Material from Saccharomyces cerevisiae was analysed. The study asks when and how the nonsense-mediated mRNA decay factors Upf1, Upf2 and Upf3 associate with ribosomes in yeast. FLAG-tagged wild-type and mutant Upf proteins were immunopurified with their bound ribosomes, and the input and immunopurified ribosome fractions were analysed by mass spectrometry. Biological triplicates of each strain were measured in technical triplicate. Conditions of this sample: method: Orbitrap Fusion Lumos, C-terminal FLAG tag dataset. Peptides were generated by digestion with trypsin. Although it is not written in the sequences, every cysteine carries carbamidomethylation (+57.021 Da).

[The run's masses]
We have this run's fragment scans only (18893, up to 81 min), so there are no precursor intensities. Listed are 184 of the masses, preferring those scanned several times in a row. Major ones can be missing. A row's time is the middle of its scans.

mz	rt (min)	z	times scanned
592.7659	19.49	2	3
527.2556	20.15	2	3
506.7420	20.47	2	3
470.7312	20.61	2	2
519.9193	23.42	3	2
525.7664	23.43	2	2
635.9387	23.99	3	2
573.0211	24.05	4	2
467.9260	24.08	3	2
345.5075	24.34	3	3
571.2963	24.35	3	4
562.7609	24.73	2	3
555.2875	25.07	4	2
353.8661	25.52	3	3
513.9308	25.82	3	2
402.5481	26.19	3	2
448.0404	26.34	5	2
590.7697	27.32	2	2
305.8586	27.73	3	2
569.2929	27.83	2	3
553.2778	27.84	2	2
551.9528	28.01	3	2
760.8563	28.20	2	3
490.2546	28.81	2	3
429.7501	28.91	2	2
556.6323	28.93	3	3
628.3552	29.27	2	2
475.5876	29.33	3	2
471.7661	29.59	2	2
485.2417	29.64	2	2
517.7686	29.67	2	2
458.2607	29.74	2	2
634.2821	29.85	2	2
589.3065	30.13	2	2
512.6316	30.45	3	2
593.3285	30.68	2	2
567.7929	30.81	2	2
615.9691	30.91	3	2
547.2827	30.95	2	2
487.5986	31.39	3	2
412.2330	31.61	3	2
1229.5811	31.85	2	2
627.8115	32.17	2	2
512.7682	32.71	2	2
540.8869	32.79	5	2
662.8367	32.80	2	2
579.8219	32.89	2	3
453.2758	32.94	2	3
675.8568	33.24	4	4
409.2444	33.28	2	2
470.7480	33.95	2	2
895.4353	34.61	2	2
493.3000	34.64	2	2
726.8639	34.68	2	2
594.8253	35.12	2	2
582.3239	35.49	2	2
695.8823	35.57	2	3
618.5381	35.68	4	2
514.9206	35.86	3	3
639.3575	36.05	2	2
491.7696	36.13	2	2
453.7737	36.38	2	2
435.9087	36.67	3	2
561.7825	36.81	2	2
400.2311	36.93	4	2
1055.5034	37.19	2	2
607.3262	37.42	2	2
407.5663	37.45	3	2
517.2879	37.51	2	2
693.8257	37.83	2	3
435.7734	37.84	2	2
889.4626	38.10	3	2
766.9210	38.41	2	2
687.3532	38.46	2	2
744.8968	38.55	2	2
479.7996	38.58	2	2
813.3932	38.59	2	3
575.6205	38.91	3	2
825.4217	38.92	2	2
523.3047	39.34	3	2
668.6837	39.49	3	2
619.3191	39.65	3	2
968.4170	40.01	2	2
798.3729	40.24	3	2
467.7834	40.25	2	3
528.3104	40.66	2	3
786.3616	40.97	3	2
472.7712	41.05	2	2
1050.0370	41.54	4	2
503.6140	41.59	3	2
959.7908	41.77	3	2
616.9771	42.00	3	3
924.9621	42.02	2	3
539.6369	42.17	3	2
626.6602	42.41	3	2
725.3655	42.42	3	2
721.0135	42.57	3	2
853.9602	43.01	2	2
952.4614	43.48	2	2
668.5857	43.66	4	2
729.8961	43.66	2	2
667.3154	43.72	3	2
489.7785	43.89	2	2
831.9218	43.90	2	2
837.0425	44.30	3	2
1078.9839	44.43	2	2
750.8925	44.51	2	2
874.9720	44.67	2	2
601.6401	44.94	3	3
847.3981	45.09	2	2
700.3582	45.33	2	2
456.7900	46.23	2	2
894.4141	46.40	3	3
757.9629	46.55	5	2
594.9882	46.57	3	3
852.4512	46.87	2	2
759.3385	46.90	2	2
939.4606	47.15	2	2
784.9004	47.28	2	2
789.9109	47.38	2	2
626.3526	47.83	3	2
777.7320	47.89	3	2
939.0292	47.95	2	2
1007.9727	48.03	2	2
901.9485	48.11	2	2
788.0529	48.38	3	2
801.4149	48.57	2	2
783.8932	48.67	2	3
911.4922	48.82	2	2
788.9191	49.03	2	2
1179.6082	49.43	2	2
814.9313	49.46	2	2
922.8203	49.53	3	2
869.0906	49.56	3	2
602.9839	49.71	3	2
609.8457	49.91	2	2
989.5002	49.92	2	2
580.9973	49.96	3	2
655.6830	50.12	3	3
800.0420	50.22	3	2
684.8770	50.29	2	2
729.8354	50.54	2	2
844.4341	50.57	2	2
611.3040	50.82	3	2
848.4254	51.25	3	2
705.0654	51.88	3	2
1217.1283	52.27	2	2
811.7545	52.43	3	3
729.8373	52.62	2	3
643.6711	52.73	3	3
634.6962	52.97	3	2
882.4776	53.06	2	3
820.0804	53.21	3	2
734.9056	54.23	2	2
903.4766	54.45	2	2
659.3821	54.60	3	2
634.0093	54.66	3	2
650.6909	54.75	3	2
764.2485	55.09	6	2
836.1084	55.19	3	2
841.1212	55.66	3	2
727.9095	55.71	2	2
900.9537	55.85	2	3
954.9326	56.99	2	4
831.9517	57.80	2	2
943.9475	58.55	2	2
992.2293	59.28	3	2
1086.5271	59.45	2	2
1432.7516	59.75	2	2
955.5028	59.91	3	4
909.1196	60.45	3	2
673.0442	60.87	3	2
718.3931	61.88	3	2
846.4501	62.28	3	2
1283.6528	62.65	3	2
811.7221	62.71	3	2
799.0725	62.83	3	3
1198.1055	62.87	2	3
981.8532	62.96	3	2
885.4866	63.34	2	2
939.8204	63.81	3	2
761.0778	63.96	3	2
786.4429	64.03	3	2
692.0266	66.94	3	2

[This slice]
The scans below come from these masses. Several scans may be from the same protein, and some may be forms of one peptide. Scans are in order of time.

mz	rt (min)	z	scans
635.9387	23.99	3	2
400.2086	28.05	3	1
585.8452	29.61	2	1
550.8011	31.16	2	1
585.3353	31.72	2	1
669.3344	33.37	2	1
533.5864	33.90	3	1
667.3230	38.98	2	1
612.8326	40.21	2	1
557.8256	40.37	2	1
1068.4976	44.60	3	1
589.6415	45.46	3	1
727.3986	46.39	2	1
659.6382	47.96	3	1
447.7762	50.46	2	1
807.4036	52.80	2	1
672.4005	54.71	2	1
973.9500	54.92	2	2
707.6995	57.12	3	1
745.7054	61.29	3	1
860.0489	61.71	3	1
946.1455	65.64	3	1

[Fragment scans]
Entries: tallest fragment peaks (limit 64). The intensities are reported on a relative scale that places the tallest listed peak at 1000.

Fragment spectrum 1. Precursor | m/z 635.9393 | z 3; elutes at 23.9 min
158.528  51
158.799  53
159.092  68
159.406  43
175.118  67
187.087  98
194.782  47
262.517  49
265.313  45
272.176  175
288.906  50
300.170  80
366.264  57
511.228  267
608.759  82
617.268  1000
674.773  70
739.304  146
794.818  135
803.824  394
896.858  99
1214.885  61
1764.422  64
Interpretation: LWEEDPDQEECSGRR (high, 99%)
Labelled peaks: y1 (175.118); y8++ (511.228); y10++ (617.268); y11++ (674.773); y12++ (739.304); y13++ (803.824); y14++ (896.858); b2 (300.170); y10-NH3++ (608.759); y13-H2O++ (794.818); a2 (272.176); imm(W) (159.092)

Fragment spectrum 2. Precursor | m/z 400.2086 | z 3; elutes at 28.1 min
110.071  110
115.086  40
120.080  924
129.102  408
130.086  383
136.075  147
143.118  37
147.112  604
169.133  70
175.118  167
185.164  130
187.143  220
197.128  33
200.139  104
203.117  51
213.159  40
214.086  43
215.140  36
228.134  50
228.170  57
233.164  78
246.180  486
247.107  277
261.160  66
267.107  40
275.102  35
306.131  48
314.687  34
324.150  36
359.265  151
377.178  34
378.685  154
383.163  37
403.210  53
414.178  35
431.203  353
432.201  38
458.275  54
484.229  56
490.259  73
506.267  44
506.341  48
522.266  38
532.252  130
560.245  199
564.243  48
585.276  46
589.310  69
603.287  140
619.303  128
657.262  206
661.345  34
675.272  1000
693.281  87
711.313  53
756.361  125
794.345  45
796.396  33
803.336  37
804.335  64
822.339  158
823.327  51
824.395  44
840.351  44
Interpretation: EYREDFIVK (high, 99%)
Labelled peaks: y1 (147.112); y2 (246.180); y3 (359.265); b5 (693.281); b6 (840.351); y1-H2O (129.102); y1-NH3 (130.086); y2-H2O (228.170); b2-H2O (275.102); b3-H2O (431.203); b4-H2O (560.245); b5-H2O (675.272); b6-H2O (822.339); b6-NH3 (823.327); int. IV-CO (185.164); int. IV (213.159); int. FI-CO (233.164); int. FI (261.160); int. YRED (564.243); imm(F) (120.080); imm(Y) (136.075)
Probably co-isolated: TLNIHELSDR [z=3] - y1 (175.118); b2 (215.140); y3 (377.178); y4 (490.259); y5 (619.303); y6 (756.361)

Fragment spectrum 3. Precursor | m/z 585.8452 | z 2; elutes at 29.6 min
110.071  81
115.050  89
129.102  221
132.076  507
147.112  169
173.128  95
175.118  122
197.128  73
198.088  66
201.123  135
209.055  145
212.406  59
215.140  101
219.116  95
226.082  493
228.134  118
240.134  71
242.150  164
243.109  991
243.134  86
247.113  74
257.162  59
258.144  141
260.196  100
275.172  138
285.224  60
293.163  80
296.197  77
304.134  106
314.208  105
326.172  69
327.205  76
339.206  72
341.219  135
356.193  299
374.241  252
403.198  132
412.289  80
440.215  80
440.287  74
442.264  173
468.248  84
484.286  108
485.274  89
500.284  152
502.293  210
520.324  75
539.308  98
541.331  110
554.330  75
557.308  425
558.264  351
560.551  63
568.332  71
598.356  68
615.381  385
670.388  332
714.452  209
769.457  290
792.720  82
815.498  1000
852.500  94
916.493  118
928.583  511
Interpretation: NQITVLQVQK (high, 99%)
Labelled peaks: y1 (147.112); y2 (275.172); y3 (374.241); y4 (502.293); y5 (615.381); y6 (714.452); y7 (815.498); y8 (928.583); b2 (243.109); b3 (356.193); y1-H2O (129.102); y2-H2O (257.162); y2-NH3 (258.144); y4-H2O (484.286); y4-NH3 (485.274); y5-NH3 (598.356); b2-NH3 (226.082); b4-NH3 (440.215); int. TV-CO (173.128); int. IT-H2O (197.128); int. TV (201.123); int. IT (215.140); int. QV (228.134); int. QI (242.150); int. ITV-H2O (296.197); int. ITV (314.208); int. VLQ (341.219); int. VLQV (440.287); int. QITV (442.264)

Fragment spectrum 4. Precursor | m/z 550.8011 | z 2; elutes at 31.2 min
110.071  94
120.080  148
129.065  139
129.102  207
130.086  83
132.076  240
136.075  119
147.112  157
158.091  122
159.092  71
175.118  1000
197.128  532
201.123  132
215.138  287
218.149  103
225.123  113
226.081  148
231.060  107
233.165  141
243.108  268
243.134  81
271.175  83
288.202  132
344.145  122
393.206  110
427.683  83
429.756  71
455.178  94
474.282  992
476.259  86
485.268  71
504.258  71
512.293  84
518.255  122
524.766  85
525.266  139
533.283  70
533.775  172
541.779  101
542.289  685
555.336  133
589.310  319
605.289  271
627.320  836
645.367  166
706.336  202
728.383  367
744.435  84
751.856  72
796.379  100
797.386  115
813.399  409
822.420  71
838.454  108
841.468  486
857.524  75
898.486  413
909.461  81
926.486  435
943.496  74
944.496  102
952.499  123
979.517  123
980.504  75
Interpretation: NQLRDWIR (high, 99%)
Labelled peaks: y1 (175.118); y2 (288.202); y3 (474.282); y4 (589.310); y6++ (429.756); b2 (243.108); b4 (512.293); b5 (627.320); b6 (813.399); b7 (926.486); y1-NH3 (158.091); y2-NH3 (271.175); y5-NH3 (728.383); y6-NH3 (841.468); y7-NH3++ (485.268); b2-NH3 (226.081); b6-NH3 (796.379); b7-NH3 (909.461); a7 (898.486); p-NH3++ (542.289); imm(W) (159.092)

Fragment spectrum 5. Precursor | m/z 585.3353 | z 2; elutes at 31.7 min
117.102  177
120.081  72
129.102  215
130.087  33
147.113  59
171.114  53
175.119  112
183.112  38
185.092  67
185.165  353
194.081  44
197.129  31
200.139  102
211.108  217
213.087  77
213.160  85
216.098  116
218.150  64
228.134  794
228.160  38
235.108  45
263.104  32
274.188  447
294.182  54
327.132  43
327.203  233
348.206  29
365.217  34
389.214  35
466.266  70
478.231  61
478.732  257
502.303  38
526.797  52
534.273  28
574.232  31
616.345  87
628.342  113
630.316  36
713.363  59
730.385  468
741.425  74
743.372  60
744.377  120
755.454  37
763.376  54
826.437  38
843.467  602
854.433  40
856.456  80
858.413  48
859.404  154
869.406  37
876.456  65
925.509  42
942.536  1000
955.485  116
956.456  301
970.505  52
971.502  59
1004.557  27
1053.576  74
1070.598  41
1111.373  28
Interpretation: VQVINNLDVR (high, 99%)
Labelled peaks: y1 (175.119); y2 (274.188); y3 (389.214); y4 (502.303); y5 (616.345); y6 (730.385); y7 (843.467); y8 (942.536); y9 (1070.598); b2 (228.134); b3 (327.203); y6-NH3 (713.363); y7-NH3 (826.437); y8-NH3 (925.509); y9-NH3 (1053.576); y9-H2O++ (526.797); b2-NH3 (211.108); a2 (200.139); int. VI-CO (185.165); int. VI (213.160)

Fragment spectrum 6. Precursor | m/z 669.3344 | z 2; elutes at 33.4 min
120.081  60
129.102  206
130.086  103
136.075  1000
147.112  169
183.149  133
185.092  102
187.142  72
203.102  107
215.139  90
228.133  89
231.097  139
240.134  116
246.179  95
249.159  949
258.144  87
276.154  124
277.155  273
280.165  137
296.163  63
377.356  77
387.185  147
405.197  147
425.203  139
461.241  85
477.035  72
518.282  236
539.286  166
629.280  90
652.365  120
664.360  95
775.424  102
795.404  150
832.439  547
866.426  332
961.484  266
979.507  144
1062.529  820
Interpretation: LYNDINSLEEK (high, 99%)
Labelled peaks: y1 (147.112); y2 (276.154); y3 (405.197); y4 (518.282); y7 (832.439); b2 (277.155); y1-H2O (129.102); y1-NH3 (130.086); y2-H2O (258.144); y3-H2O (387.185); a2 (249.159); int. IN (228.133); imm(Y) (136.075)

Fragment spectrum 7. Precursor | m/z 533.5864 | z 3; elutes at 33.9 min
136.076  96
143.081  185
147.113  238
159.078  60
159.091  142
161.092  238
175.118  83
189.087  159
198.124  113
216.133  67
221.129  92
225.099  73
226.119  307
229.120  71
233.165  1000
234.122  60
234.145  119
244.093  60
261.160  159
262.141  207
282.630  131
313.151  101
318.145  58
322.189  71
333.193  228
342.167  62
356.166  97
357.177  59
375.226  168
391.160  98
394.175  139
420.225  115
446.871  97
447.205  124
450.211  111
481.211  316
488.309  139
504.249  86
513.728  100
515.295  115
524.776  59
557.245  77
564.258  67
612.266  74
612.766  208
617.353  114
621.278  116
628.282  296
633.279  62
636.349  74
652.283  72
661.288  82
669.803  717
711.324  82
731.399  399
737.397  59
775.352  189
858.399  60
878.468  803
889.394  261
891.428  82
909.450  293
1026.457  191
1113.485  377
Interpretation: FLPQSHNFFSCSK (high, 99%)
Labelled peaks: y1 (147.113); y2 (234.145); y3 (394.175); y4 (481.211); y5 (628.282); y6 (775.352); y7 (889.394); y8 (1026.457); y8++ (513.728); y9 (1113.485); y9++ (557.245); y10++ (621.278); y11++ (669.803); y11+++ (446.871); b2 (261.160); y2-H2O (216.133); y10-H2O++ (612.266); y10-NH3++ (612.766); y11-NH3++ (661.288); a2 (233.165); int. PQ-CO (198.124); int. SH (225.099); int. PQ (226.119); int. PQS (313.151); int. PQSH (450.211); int. PQSHN (564.258); int. PQSHNF (711.324); y11+++ isotope (447.205)

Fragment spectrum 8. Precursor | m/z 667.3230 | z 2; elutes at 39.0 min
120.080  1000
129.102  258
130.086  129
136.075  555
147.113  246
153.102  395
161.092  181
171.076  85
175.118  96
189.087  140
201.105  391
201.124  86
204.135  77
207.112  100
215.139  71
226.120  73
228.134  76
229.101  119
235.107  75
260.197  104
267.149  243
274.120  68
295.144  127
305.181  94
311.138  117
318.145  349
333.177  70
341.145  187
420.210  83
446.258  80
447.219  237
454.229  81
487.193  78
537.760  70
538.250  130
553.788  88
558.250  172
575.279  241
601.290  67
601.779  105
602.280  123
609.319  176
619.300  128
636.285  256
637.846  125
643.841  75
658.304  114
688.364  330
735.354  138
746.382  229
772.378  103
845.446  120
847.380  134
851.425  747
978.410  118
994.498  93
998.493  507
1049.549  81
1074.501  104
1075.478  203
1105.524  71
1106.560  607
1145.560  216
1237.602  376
Interpretation: TSFFYIQNADK (high, 99%)
Labelled peaks: y1 (147.113); y3 (333.177); y4 (447.219); y5 (575.279); y6 (688.364); y7 (851.425); y8 (998.493); y9 (1145.560); b2 (189.087); y1-H2O (129.102); y1-NH3 (130.086); y5-NH3 (558.250); b2-H2O (171.076); b3-H2O (318.145); a2 (161.092); int. SF-CO (207.112); int. SF (235.107); int. FF-CO (267.149); int. FF (295.144); int. FY (311.138); imm(F) (120.080); imm(Y) (136.075)

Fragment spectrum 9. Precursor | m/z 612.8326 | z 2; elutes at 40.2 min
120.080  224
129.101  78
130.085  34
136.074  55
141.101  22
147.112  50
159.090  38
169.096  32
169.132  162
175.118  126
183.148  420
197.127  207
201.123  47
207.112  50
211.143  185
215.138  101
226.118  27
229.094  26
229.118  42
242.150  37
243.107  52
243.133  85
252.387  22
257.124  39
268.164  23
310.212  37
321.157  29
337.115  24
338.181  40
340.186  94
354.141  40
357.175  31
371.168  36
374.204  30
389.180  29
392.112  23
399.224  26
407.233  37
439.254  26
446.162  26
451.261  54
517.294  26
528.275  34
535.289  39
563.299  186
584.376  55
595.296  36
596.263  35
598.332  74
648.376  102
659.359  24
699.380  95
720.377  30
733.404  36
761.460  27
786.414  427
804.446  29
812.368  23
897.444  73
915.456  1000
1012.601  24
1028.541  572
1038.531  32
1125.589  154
Interpretation: VPIESTFLYR (high, 99%)
Labelled peaks: y1 (175.118); y2 (338.181); y3 (451.261); y4 (598.332); y5 (699.380); y6 (786.414); y7 (915.456); y8 (1028.541); y9 (1125.589); y9++ (563.299); b2 (197.127); b3 (310.212); b4 (439.254); y2-NH3 (321.157); y7-H2O (897.444); a2 (169.132); int. PI-CO (183.148); int. PI (211.143); int. IE-CO (215.138); int. IE (243.133); int. PIE (340.186); imm(F) (120.080); imm(Y) (136.074)

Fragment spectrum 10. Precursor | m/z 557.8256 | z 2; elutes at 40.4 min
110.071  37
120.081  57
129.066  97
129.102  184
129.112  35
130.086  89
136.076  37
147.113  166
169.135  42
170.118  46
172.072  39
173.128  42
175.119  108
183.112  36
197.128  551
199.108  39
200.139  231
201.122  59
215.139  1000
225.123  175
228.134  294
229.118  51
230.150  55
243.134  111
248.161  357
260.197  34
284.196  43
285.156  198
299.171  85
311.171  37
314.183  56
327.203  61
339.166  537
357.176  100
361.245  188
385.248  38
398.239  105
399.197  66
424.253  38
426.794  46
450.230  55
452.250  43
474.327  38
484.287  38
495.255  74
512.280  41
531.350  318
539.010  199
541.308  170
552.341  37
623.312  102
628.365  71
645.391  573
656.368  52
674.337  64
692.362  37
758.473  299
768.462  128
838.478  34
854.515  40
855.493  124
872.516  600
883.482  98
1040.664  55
Interpretation: EINLNGLITK (high, 99%)
Labelled peaks: y1 (147.113); y2 (248.161); y3 (361.245); y4 (474.327); y5 (531.350); y6 (645.391); y7 (758.473); y8 (872.516); b2 (243.134); b3 (357.176); y1-H2O (129.102); y1-NH3 (130.086); y2-H2O (230.150); y6-NH3 (628.365); y8-H2O (854.515); y8-NH3 (855.493); b2-H2O (225.123); b3-H2O (339.166); b4-H2O (452.250); b6-H2O (623.312); a2 (215.139); int. NG (172.072); int. IN-CO (200.139); int. IN (228.134); int. GLI (284.196); int. LNG (285.156); int. LNGL (398.239); int. NLNG (399.197)

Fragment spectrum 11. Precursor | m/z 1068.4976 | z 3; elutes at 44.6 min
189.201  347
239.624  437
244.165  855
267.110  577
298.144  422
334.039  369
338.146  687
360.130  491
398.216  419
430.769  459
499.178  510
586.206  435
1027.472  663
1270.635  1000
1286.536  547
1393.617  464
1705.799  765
Interpretation: NMGGLLDSPDGNDVLSSSSSPTSSAGELHFPK (low, 60%)
Labelled peaks: y2 (244.165); y12 (1270.635); y17 (1705.799); b4 (360.130); b13 (1286.536); int. LHF (398.216); int. PDGND (499.178)

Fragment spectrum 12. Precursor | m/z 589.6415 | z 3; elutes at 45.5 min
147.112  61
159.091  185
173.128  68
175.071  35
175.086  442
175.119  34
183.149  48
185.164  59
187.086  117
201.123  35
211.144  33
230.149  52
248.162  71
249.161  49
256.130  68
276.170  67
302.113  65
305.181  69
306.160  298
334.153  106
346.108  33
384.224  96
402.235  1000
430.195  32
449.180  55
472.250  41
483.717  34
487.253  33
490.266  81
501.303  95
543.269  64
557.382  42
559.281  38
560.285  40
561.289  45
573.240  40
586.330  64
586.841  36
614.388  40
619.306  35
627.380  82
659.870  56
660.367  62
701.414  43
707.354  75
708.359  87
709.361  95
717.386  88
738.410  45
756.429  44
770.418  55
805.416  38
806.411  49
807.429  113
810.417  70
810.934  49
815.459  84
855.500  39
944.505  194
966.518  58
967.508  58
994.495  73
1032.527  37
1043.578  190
Interpretation: FWDFKVENSLVPGTK (high, 99%)
Labelled peaks: y1 (147.112); y2 (248.162); y3 (305.181); y4 (402.235); y5 (501.303); y6 (614.388); y7 (701.414); y8 (815.459); y9 (944.505); y10 (1043.578); y11++ (586.330); y12++ (659.870); y13++ (717.386); y14++ (810.417); b2 (334.153); b3 (449.180); y2-H2O (230.149); y4-H2O (384.224); b6-H2O (805.416); a2 (306.160); int. SL-CO (173.128); int. SL (201.123); int. PGT (256.130); int. FK (276.170); int. WD (302.113); int. VENS (430.195); int. DFKV (490.266); imm(W) (159.091); y12++ isotope (660.367)

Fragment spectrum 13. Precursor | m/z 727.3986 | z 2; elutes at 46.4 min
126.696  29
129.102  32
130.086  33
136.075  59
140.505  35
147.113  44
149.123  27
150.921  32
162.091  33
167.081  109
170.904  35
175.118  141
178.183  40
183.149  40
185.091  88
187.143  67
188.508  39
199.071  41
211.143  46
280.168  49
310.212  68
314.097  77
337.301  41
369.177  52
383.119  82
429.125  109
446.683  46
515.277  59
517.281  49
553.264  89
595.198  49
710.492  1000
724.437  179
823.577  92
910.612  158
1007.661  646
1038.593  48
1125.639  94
Interpretation: ESDDPSIPLVIIR (fairly high, 90%)
Labelled peaks: y1 (175.118); y6 (710.492); y7 (823.577); y8 (910.612); y9 (1007.661); b2-H2O (199.071); b3-H2O (314.097); b4-H2O (429.125); int. PS-H2O (167.081); int. IP-CO (183.149); int. PS (185.091); int. IP (211.143); int. PLV (310.212)

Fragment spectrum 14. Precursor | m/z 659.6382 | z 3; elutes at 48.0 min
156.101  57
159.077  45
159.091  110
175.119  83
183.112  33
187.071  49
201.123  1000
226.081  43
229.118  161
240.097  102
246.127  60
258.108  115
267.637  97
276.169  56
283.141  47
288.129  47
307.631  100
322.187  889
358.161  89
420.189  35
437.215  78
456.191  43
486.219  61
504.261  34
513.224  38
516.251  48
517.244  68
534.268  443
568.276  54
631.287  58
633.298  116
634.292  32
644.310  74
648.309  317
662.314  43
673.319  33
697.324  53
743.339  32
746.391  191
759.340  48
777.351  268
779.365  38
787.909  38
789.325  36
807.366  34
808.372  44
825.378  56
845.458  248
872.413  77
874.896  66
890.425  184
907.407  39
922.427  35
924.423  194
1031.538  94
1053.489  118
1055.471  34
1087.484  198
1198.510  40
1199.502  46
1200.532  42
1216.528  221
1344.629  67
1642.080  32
Interpretation: DIEQFKEYFENPDFR (high, 99%)
Labelled peaks: y1 (175.119); y2 (322.187); y3 (437.215); y4 (534.268); y4++ (267.637); y5 (648.309); y6 (777.351); y7 (924.423); y8 (1087.484); y9 (1216.528); y10 (1344.629); y13++ (874.896); b2 (229.118); b3 (358.161); b4 (486.219); b7 (890.425); b8 (1053.489); y3-NH3 (420.189); y4-NH3 (517.244); y5-NH3 (631.287); y6-H2O (759.340); y9-H2O (1198.510); y9-NH3 (1199.502); b7-H2O (872.413); a2 (201.123); int. EQ-H2O (240.097); int. EQ (258.108); int. FK (276.169); int. FKEY (568.276)

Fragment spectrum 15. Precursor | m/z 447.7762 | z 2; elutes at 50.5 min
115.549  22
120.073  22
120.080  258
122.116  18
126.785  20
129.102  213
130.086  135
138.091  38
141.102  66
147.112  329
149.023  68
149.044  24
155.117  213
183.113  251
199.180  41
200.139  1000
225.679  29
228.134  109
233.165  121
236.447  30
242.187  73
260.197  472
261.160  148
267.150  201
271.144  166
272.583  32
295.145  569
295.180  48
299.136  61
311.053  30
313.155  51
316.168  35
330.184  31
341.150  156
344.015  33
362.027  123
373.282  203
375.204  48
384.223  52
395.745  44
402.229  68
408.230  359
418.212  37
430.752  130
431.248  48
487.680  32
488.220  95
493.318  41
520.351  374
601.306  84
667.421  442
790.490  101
Interpretation: NLFFIIK (high, 99%)
Labelled peaks: y1 (147.112); y2 (260.197); y3 (373.282); y4 (520.351); y5 (667.421); b2 (228.134); b3 (375.204); y1-H2O (129.102); y1-NH3 (130.086); y2-H2O (242.187); a2 (200.139); int. LF-CO (233.165); int. LF (261.160); int. FF-CO (267.150); int. FF (295.145); int. LFF (408.230); imm(F) (120.080)

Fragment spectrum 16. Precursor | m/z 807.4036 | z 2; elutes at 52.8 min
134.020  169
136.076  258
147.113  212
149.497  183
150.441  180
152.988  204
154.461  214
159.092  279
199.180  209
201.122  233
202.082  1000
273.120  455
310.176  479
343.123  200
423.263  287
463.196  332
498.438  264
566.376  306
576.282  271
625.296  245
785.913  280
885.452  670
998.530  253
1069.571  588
Interpretation: SNANSAAIWEFLYK (high, 99%)
Labelled peaks: y1 (147.113); y2 (310.176); y3 (423.263); y6 (885.452); y7 (998.530); y8 (1069.571); b2 (202.082); b3 (273.120); int. WEF (463.196); int. IWEF (576.282); imm(Y) (136.076); imm(W) (159.092)

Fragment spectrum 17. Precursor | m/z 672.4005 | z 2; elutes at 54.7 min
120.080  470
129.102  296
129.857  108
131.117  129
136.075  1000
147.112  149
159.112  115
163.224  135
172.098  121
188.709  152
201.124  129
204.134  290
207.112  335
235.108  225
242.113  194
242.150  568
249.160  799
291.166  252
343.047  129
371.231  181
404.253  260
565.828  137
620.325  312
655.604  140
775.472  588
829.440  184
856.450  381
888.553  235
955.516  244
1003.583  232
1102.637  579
Interpretation: LQVDLPLGTIFK (fairly high, 90%)
Labelled peaks: y1 (147.112); y7 (775.472); y8 (888.553); y9 (1003.583); y10 (1102.637); b2 (242.150); y1-H2O (129.102); imm(F) (120.080)

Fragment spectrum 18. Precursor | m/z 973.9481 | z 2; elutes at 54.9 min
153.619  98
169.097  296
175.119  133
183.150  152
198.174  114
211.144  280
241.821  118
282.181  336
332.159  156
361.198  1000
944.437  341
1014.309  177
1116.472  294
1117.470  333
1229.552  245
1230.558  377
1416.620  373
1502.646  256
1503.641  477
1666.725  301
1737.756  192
Interpretation: LPAYSGEIGDFFSSDWR (high, 99%)
Labelled peaks: y1 (175.119); y2 (361.198); y7 (944.437); y9 (1116.472); y10 (1229.552); y13 (1502.646); b2 (211.144); b3 (282.181); a2 (183.150); int. PA (169.097); int. PAY (332.159); y9 isotope (1117.470)

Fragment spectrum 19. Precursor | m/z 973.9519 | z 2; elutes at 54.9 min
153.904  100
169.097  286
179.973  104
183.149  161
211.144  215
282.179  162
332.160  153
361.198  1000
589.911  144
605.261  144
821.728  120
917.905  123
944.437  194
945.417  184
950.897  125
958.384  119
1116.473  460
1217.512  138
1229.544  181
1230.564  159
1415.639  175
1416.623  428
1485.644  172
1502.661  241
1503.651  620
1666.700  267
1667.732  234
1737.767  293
The same precursor as scan 18 and at about the same time. The peaks in common include scan 18's b2, b3, y2, y7, y9, y10 and y13.
Interpretation: LPAYSGEIGDFFSSDWR (high, 99%)
Labelled peaks: y2 (361.198); y7 (944.437); y9 (1116.473); y10 (1229.544); y12 (1415.639); y13 (1502.661); b2 (211.144); b3 (282.179); y13-NH3 (1485.644); a2 (183.149); int. PA (169.097); int. PAY (332.160)

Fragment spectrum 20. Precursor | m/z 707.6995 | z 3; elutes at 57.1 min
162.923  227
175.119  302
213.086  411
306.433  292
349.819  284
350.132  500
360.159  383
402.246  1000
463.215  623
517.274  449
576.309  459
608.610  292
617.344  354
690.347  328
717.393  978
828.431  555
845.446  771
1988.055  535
Interpretation: LDYALIDPDFLQTVDAGVR (fairly high, 90%)
Labelled peaks: y1 (175.119); y4 (402.246); y5 (517.274); y7 (717.393); y8 (845.446); b4 (463.215); b5 (576.309); y8-NH3 (828.431); int. DP (213.086)

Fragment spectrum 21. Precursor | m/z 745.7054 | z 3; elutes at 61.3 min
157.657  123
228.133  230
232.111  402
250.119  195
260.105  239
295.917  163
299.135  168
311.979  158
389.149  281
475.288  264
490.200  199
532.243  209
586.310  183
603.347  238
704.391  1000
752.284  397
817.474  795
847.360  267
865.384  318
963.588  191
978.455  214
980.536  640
Interpretation: CVETFDLLNYYLTQSLQK (high, 99%)
Labelled peaks: y4 (475.288); y5 (603.347); y6 (704.391); y7 (817.474); y8 (980.536); b2 (260.105); b3 (389.149); b4 (490.200); b6 (752.284); b7 (865.384); b8 (978.455); y5-NH3 (586.310); b7-H2O (847.360); a2 (232.111); int. LN (228.133)

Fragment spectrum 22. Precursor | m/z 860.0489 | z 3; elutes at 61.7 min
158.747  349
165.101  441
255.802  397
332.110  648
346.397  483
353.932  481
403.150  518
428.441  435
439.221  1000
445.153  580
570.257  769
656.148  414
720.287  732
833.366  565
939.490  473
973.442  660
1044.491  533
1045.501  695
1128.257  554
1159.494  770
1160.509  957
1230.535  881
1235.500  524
Interpretation: FQDAEEIASEDIADAFQQMYEK (fairly high, 90%)
Labelled peaks: y3 (439.221); y4 (570.257); y7 (973.442); y8 (1044.491); y9 (1159.494); y10 (1230.535); b6 (720.287); b7 (833.366); b11 (1235.500); int. SED (332.110); int. DAEE (445.153); y8 isotope (1045.501)

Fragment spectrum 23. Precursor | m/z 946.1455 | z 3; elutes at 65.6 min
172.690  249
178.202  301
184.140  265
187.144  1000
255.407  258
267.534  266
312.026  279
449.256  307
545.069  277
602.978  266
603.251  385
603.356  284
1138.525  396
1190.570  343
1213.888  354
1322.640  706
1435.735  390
Interpretation: TLNEDLTLTAESILAIDDTYNHFVK (low, 60%)
Labelled peaks: y9 (1138.525); y11 (1322.640); y12 (1435.735); a2 (187.144)

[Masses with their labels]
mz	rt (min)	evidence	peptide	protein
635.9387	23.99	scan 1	LWEEDPDQEECSGRR	SEH1
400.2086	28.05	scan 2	EYREDFIVK	ELP3
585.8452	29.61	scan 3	NQITVLQVQK	EMC4
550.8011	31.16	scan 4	NQLRDWIR	RPL22B (or a close relative)
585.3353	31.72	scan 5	VQVINNLDVR	APM4
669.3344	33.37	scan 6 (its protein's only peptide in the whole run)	LYNDINSLEEK	UBP2 (rests on one peptide)
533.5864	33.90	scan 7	FLPQSHNFFSCSK	DIP2
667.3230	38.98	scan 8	TSFFYIQNADK	DIP2
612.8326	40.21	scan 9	VPIESTFLYR	ISC1
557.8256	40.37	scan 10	EINLNGLITK	ELP3
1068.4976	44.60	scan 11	NMGGLLDSPDGNDVLSSSSSPTSSAGELHFPK (uncertain)	APM4, if the peptide is right
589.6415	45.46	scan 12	FWDFKVENSLVPGTK	DIP2
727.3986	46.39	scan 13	ESDDPSIPLVIIR	POP1
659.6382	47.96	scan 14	DIEQFKEYFENPDFR	ELP3
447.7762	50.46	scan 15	NLFFIIK	DIP2
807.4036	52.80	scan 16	SNANSAAIWEFLYK	APM4
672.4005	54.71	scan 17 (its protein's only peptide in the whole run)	LQVDLPLGTIFK	LYS2 (rests on one peptide)
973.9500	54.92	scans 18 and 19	LPAYSGEIGDFFSSDWR	POP1
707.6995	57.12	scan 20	LDYALIDPDFLQTVDAGVR	ISC1
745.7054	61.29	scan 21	CVETFDLLNYYLTQSLQK	SHE2
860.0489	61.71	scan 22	FQDAEEIASEDIADAFQQMYEK	GPI8
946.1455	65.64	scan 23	TLNEDLTLTAESILAIDDTYNHFVK (uncertain)	SHE2, if the peptide is right

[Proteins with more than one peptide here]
- Scans 2, 10 and 14: 3 peptides of Elongator complex protein 3 (ELP3, Q02908). These scans cover residues 44-53, 189-197 and 306-320 of its 557 residues.
- Scans 5 and 16: 2 peptides of AP-2 complex subunit mu (APM4, Q99186). These scans cover residues 34-43 and 73-86 of its 491 residues. Scan 11 may belong here too.
- Scans 7, 8, 12 and 15: 4 peptides of U3 small nucleolar RNA-associated protein 12 (DIP2, Q12220). These scans cover residues 269-279, 499-513, 623-635 and 856-862 of its 943 residues.
- Scans 9 and 20: 2 peptides of Inositol phosphosphingolipids phospholipase C (ISC1, P40015). These scans cover residues 140-149 and 301-319 of its 477 residues.
- Scans 13, 18 and 19: 2 peptides of Ribonucleases P/MRP protein subunit POP1 (POP1, P41812). These scans cover residues 537-549 and 646-662 of its 875 residues.